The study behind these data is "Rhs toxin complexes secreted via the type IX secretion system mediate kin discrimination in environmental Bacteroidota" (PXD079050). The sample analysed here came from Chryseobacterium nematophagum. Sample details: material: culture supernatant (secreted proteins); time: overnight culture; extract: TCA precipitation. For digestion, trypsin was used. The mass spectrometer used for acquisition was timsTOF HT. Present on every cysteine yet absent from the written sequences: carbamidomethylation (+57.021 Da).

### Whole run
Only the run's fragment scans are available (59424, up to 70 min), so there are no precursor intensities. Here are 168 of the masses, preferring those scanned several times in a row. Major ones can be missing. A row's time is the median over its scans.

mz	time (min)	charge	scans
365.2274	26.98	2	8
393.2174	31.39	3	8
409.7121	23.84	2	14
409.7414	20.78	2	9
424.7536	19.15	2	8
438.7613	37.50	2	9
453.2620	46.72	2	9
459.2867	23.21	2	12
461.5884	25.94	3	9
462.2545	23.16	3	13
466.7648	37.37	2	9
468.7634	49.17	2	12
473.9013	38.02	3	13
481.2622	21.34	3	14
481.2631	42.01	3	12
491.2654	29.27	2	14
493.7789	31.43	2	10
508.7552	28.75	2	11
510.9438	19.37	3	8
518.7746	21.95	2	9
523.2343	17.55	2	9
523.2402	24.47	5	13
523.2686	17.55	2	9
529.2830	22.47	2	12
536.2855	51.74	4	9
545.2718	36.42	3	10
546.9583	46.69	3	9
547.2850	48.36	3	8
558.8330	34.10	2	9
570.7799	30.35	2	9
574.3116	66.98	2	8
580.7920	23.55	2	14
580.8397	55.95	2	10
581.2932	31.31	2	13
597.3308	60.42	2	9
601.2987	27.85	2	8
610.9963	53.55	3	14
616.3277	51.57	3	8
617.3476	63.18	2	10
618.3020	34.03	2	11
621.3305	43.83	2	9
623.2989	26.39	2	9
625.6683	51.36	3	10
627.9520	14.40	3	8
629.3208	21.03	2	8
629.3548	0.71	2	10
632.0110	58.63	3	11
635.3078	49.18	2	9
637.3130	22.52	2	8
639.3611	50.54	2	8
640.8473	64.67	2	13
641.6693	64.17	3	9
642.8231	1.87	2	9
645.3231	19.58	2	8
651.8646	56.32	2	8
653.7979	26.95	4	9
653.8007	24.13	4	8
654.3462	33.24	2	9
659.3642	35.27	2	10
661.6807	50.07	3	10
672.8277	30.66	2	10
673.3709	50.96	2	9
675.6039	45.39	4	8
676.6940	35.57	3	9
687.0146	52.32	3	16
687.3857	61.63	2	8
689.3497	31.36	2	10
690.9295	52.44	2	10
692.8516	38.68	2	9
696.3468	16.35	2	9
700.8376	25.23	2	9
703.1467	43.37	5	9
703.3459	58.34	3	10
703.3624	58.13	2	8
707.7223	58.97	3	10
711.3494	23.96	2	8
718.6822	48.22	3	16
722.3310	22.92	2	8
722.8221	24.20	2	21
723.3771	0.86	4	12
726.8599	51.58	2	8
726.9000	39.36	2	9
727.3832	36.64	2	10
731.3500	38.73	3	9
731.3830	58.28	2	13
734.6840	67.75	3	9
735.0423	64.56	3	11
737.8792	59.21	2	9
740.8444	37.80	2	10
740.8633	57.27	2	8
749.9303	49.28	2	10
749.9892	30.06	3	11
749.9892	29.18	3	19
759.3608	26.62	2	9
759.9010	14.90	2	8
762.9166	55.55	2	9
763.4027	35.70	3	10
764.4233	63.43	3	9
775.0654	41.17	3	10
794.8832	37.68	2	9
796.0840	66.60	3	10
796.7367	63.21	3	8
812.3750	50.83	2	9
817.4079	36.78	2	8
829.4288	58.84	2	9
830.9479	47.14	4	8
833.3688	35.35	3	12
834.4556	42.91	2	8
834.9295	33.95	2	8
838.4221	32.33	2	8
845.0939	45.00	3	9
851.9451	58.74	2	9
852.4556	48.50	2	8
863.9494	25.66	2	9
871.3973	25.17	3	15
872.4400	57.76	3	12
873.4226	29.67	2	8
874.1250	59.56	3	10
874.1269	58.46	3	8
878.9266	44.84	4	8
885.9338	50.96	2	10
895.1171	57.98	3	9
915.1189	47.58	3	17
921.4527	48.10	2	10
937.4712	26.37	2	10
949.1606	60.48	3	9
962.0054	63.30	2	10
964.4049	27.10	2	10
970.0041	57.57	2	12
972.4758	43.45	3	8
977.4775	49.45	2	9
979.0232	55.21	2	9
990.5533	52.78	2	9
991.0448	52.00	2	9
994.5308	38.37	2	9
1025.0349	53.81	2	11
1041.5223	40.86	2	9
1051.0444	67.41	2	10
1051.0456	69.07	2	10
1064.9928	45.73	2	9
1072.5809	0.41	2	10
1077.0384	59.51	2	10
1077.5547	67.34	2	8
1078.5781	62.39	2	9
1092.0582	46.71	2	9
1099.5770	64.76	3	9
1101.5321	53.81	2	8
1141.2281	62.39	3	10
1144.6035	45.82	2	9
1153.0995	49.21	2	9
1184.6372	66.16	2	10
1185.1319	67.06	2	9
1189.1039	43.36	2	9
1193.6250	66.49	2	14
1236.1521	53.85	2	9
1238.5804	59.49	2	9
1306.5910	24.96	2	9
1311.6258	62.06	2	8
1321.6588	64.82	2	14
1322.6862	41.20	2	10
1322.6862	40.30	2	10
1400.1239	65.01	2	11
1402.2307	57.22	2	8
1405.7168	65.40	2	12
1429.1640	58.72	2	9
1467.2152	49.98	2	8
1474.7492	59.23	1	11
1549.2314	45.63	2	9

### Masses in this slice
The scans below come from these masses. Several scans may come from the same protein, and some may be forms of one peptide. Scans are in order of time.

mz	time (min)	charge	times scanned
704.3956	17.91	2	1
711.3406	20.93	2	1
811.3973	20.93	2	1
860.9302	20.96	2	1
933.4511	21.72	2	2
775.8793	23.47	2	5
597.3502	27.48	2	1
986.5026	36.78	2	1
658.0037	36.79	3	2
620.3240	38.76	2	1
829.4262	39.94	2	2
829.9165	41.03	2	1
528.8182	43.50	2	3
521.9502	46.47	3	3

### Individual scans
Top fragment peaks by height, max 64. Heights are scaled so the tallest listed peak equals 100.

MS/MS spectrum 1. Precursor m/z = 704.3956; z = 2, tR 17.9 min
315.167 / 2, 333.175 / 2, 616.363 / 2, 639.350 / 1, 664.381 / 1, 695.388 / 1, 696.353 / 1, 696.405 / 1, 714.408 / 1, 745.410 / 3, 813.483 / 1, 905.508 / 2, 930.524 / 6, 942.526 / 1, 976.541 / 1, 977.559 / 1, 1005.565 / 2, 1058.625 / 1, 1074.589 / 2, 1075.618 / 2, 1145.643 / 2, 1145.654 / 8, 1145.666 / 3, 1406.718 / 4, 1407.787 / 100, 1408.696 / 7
Best match: YVSKGKEIAVEGK 0.99
Peak labels:
y3+: 333.175
y6+: 616.363
y7+: 745.410
y9+: 930.524
y10+: 1058.625
y11+: 1145.654
b8+: 905.508
b9+: 976.541
b10+: 1075.618
y3-H2O+: 315.167
precursor-H2O++: 695.388
precursor+: 1407.787

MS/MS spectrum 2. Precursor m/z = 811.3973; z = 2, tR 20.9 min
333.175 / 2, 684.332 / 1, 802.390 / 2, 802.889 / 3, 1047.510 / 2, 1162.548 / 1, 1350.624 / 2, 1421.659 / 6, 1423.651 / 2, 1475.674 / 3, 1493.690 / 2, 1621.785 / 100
Best match: SLATSDHYTNAKGEK 0.90
Peak labels:
y3+: 333.175
y9+: 1047.510
y10+: 1162.548
y12+: 1350.624
y13+: 1421.659
b14+: 1475.674
precursor-H2O++: 802.390
precursor-NH3++: 802.889
precursor+: 1621.785

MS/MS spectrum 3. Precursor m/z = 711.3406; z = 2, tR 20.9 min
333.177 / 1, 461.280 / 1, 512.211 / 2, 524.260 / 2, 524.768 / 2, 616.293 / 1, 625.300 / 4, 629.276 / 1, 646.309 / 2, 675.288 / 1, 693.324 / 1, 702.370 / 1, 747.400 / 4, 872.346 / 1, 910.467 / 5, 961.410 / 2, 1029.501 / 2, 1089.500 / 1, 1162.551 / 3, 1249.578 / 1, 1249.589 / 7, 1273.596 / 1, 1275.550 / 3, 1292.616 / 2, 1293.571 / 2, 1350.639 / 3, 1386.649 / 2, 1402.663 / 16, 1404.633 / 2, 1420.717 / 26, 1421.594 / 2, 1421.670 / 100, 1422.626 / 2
Compared with scan 2, this peptide measures about 200.11 Da lighter. Shared peaks include that scan's y3+, y10+ and y12+. Shifted by that mass: that scan's b14+ to 1275.550 (b12+ here).
Best match: ATSDHYTNAKGEK 0.99
Peak labels:
y3+: 333.177
y4+: 461.280
y7+: 747.400
y8+: 910.467
y9++: 524.260
y10+: 1162.551
y11+: 1249.578
y11++: 625.300
y12+: 1350.639
b5+: 512.211
b9+: 961.410
b10+: 1089.500
b12+: 1275.550
y9-H2O+: 1029.501
y11-H2O++: 616.293
b8-H2O+: 872.346
b12-H2O++: 629.276
precursor+: 1421.670

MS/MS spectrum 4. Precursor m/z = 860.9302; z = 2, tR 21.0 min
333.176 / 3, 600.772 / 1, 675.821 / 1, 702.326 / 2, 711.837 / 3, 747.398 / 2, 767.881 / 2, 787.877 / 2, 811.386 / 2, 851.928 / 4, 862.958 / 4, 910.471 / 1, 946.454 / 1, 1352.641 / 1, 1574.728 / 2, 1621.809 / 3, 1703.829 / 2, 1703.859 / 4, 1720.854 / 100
Relative to scan 3, the neutral mass is about 299.18 Da heavier. Recurring here: scan 3's y3+, y7+ and y8+. Moved by the same mass: that scan's b5+ to 811.386 (b8+ here), b12+ to 1574.728 (b15+ here).
Best match: VSLATSDHYTNAKGEK 0.90
Peak labels:
y3+: 333.176
y7+: 747.398
y8+: 910.471
y12++: 675.821
y14++: 767.881
y15+: 1621.809
b8+: 811.386
b15+: 1574.728
b15++: 787.877
y13-H2O++: 702.326
precursor-H2O++: 851.928
precursor+: 1720.854

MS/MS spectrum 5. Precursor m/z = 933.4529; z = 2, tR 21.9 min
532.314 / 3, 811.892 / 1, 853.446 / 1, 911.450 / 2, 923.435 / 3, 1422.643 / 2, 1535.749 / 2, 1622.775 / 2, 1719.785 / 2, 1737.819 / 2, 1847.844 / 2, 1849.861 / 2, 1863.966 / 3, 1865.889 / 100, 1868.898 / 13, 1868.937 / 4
Best match: GSVSLATSDHYTN(+0.98)AKGEK 0.85; something else 0.15
Peak labels:
y5+: 532.314
y8+: 911.450
y13+: 1422.643
y14+: 1535.749
y15+: 1622.775
y15++: 811.892
b17+: 1719.785
precursor+: 1865.889

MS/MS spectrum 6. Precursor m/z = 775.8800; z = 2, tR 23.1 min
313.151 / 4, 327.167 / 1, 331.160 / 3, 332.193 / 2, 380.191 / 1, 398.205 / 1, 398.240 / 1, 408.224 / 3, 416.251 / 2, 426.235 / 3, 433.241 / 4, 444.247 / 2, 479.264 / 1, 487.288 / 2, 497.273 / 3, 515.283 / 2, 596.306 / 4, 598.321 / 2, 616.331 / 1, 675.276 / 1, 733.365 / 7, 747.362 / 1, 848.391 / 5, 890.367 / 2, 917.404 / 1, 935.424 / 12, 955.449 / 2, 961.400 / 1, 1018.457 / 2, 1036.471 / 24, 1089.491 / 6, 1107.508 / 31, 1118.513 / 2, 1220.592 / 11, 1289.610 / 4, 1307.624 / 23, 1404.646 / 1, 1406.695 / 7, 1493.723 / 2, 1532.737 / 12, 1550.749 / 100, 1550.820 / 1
Against scan 5, the neutral mass is about 315.15 Da lighter. Moved by the same mass: that scan's b17+ to 1404.646 (b14+ here), y8+ to 596.306 (y5+ here), y13+ to 1107.508 (y10+ here), y14+ to 1220.592 (y11+ here), y15+ to 1307.624 (y12+ here).
Best match: GSVSLATSDHYTNAK 0.99
Peak labels:
y3+: 332.193
y4+: 433.241
y5+: 596.306
y6+: 733.365
y7+: 848.391
y8+: 935.424
y9+: 1036.471
y10+: 1107.508
y11+: 1220.592
y12+: 1307.624
y13+: 1406.695
y14+: 1493.723
y14++: 747.362
b4+: 331.160
b5+: 444.247
b6+: 515.283
b7+: 616.331
b10+: 955.449
b11+: 1118.513
b14+: 1404.646
y8-H2O+: 917.404
y9-H2O+: 1018.457
y10-H2O+: 1089.491
y12-H2O+: 1289.610
b4-H2O+: 313.151
b5-H2O+: 426.235
b6-H2O+: 497.273
b7-H2O+: 598.321
a5+: 416.251
a6+: 487.288
precursor+: 1550.749

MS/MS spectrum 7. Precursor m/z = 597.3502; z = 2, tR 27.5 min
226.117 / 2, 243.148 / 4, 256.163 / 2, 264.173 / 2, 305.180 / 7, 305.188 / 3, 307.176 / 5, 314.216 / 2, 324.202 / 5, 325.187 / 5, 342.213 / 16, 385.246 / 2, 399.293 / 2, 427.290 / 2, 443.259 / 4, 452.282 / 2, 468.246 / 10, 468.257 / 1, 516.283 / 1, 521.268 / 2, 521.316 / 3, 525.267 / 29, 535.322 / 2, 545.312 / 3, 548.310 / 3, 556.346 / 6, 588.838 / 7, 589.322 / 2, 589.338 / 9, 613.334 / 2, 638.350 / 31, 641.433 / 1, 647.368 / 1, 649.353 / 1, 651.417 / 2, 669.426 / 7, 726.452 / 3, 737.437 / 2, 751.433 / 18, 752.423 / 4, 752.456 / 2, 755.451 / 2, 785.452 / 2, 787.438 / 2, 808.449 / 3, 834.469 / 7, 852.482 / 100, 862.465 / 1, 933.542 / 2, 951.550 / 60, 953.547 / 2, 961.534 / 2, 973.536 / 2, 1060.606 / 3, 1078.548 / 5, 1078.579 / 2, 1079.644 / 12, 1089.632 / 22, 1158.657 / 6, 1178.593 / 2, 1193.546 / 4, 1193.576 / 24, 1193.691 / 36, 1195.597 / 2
Best match: NKVTLIGYTGK 0.99
Peak labels:
y3+: 305.180
y4+: 468.246
y5+: 525.267
y6+: 638.350
y7+: 751.433
y8+: 852.482
y9+: 951.550
y10+: 1079.644
b2+: 243.148
b3+: 342.213
b4+: 443.259
b5+: 556.346
b6+: 669.426
b7+: 726.452
y8-H2O+: 834.469
y9-H2O+: 933.542
b2-NH3+: 226.117
b3-H2O+: 324.202
b3-NH3+: 325.187
b6-H2O+: 651.417
b9-NH3+: 973.536
a3+: 314.216
a6+: 641.433
precursor-NH3++: 588.838
precursor+: 1193.691
int. TLIG: 385.246
int. VTLI: 427.290
precursor-NH3++ iso1: 589.338

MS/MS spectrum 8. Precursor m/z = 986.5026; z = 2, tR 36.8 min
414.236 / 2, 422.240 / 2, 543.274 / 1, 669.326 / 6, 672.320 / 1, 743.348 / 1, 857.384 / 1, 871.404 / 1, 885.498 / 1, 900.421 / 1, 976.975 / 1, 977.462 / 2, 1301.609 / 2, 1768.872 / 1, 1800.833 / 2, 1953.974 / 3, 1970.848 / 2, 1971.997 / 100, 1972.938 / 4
Best match: GEKVEETQWHNLVAFGK 0.90
Peak labels:
y4+: 422.240
y8+: 885.498
b4+: 414.236
b5+: 543.274
b6+: 672.320
b15+: 1768.872
precursor+: 1971.997
Looks chimeric with: AVNHGTYQQIGMPFYDK (2+), giving y5+ 669.326, b7+ 743.348, y7+ 857.384, b8+ 871.404

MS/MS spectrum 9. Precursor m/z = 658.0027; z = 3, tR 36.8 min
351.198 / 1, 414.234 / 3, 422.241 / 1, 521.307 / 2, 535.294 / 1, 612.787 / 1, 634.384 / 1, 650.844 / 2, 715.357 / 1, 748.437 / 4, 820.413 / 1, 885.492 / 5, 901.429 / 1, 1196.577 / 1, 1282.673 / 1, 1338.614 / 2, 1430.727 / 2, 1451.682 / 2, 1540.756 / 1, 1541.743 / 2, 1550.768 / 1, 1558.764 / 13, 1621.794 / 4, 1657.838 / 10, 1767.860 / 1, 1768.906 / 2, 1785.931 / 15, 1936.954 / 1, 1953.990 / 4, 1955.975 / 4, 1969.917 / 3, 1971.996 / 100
Same neutral mass as scan 8, at another charge and at about the same time. Recurring here: that scan's b4+, y4+ and y8+.
Best match: GEKVEETQWHNLVAFGK 0.99
Peak labels:
y3+: 351.198
y4+: 422.241
y5+: 521.307
y6+: 634.384
y7+: 748.437
y8+: 885.492
y11++: 650.844
y12++: 715.357
y13+: 1558.764
y14+: 1657.838
y15+: 1785.931
b4+: 414.234
b8+: 901.429
b10++: 612.787
b11+: 1338.614
b12+: 1451.682
b13+: 1550.768
b14+: 1621.794
y11-H2O+: 1282.673
y13-H2O+: 1540.756
y13-NH3+: 1541.743
y14-H2O++: 820.413
y15-NH3+: 1768.906
precursor+: 1971.996

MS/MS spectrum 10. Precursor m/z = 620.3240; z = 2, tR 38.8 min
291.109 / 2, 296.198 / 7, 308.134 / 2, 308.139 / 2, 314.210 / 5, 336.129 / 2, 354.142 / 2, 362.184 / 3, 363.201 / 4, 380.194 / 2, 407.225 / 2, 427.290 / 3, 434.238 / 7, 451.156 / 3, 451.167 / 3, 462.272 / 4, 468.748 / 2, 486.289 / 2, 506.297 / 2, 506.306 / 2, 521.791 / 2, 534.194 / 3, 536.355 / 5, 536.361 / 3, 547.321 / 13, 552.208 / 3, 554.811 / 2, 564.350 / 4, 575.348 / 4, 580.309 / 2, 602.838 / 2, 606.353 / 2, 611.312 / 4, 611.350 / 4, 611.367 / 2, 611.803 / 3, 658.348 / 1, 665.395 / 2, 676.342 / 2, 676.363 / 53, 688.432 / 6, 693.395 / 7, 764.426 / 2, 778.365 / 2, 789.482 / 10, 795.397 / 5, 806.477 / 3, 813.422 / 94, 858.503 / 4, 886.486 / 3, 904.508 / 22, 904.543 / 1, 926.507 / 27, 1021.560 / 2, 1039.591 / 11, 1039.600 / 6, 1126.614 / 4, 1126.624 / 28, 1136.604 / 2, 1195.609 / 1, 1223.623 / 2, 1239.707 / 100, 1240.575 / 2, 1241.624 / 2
Best match: no peptide assigned

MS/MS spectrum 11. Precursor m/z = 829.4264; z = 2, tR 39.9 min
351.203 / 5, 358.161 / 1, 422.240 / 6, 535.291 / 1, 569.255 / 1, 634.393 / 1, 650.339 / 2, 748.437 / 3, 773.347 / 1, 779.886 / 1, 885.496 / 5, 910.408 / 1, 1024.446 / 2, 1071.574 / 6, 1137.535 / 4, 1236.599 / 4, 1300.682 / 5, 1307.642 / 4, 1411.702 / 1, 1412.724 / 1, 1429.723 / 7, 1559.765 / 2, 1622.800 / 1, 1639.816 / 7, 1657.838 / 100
Against scan 9, this peptide measures about 314.15 Da lighter. The peaks in common include that scan's y3+, y4+, y6+, y7+ and y8+. Shifted by that mass: that scan's b11+ to 1024.446 (b8+ here), b12+ to 1137.535 (b9+ here), b13+ to 1236.599 (b10+ here), b14+ to 1307.642 (b11+ here).
Best match: VEETQWHNLVAFGK 0.99
Peak labels:
y3+: 351.203
y4+: 422.240
y6+: 634.393
y7+: 748.437
y8+: 885.496
y9+: 1071.574
y11+: 1300.682
y12+: 1429.723
y13++: 779.886
b3+: 358.161
b6+: 773.347
b7+: 910.408
b8+: 1024.446
b9+: 1137.535
b10+: 1236.599
b11+: 1307.642
y12-H2O+: 1411.702
b5-H2O+: 569.255
precursor+: 1657.838

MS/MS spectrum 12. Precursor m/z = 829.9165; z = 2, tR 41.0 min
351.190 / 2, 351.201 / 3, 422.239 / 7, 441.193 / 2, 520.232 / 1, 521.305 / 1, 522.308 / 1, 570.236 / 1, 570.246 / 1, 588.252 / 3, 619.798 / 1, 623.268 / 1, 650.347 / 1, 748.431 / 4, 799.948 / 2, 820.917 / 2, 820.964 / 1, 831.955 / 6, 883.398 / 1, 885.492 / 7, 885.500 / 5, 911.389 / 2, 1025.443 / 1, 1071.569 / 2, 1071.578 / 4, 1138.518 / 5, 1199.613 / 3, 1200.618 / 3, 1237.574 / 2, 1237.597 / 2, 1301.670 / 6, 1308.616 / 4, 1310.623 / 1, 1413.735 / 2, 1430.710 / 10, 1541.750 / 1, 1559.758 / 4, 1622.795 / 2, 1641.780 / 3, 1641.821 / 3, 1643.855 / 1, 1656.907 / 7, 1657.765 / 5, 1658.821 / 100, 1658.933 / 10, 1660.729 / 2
Compared with scan 11, the neutral mass is about 0.98 Da heavier. Shared peaks include scan 11's y3+, y4+, y7+, y8+ and y9+. Moved by the same mass: scan 11's b7+ to 911.389, b8+ to 1025.443, b9+ to 1138.518, b10+ to 1237.574, b11+ to 1308.616.
Best match: VEETQ(+0.98)WHNLVAFGK 0.99
Peak labels:
y3+: 351.201
y4+: 422.239
y5+: 521.305
y7+: 748.431
y8+: 885.492
y9+: 1071.569
y10+: 1200.618
y11+: 1301.670
y12+: 1430.710
y13+: 1559.758
b5+: 588.252
b7+: 911.389
b8+: 1025.443
b9+: 1138.518
b10+: 1237.574
b11+: 1308.616
y13-H2O+: 1541.750
b4-H2O+: 441.193
b5-H2O+: 570.236
a7+: 883.398
precursor-H2O++: 820.917
precursor+: 1658.821

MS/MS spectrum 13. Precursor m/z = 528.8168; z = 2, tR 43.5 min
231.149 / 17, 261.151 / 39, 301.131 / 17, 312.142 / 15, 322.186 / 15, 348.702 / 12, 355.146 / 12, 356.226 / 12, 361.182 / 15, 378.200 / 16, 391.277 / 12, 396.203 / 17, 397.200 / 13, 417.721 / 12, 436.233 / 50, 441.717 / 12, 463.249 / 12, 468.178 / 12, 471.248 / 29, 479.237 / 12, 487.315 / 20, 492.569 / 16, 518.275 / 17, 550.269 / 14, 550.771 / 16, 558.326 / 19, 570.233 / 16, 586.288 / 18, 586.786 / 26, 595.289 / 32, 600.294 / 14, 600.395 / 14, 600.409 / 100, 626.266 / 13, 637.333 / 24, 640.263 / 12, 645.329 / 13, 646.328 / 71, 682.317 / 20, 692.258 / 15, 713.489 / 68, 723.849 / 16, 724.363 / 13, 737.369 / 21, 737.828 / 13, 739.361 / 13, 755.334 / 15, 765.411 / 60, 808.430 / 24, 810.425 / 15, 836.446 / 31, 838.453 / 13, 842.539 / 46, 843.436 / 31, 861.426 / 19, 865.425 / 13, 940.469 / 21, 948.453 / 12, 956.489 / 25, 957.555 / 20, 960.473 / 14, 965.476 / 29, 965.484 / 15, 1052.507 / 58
Best match: VDEILLLGGK 0.99
Peak labels:
y3+: 261.151
y5+: 487.315
y6+: 600.409
y7+: 713.489
y8+: 842.539
y9+: 957.555
y4-H2O+: 356.226

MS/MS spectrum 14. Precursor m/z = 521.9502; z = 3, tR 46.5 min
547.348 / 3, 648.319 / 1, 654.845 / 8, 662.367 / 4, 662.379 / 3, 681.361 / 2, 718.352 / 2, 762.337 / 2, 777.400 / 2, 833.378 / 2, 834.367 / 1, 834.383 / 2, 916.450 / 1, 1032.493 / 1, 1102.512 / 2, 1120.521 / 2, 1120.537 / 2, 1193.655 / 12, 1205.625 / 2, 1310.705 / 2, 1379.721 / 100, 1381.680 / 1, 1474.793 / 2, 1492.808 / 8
Best match: no confident match

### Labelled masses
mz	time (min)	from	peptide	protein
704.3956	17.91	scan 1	YVSKGKEIAVEGK	ssb
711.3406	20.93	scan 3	ATSDHYTNAKGEK	ssb
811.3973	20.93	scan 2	SLATSDHYTNAKGEK	ssb
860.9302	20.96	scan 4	VSLATSDHYTNAKGEK	ssb
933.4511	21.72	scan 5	GSVSLATSDHYTN(+0.98)AKGEK	ssb
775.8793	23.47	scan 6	GSVSLATSDHYTNAK	ssb
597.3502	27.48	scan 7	NKVTLIGYTGK	ssb
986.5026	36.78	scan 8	GEKVEETQWHNLVAFGK	ssb
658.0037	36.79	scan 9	GEKVEETQWHNLVAFGK	ssb
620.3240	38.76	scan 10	unknown	-
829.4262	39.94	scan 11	VEETQWHNLVAFGK	ssb
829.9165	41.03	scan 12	VEETQ(+0.98)WHNLVAFGK	ssb
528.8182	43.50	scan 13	VDEILLLGGK	ssb
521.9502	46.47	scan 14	unknown	-

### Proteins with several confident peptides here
- Scans 1, 2, 3, 4, 5, 6, 7, 8, 9, 11, 12 and 13: 10 peptides of Single-stranded DNA-binding protein (ssb, A0A3M7TI54). These scans cover residues 5-15, 29-60, 68-80 and 101-110 of its 110 residues.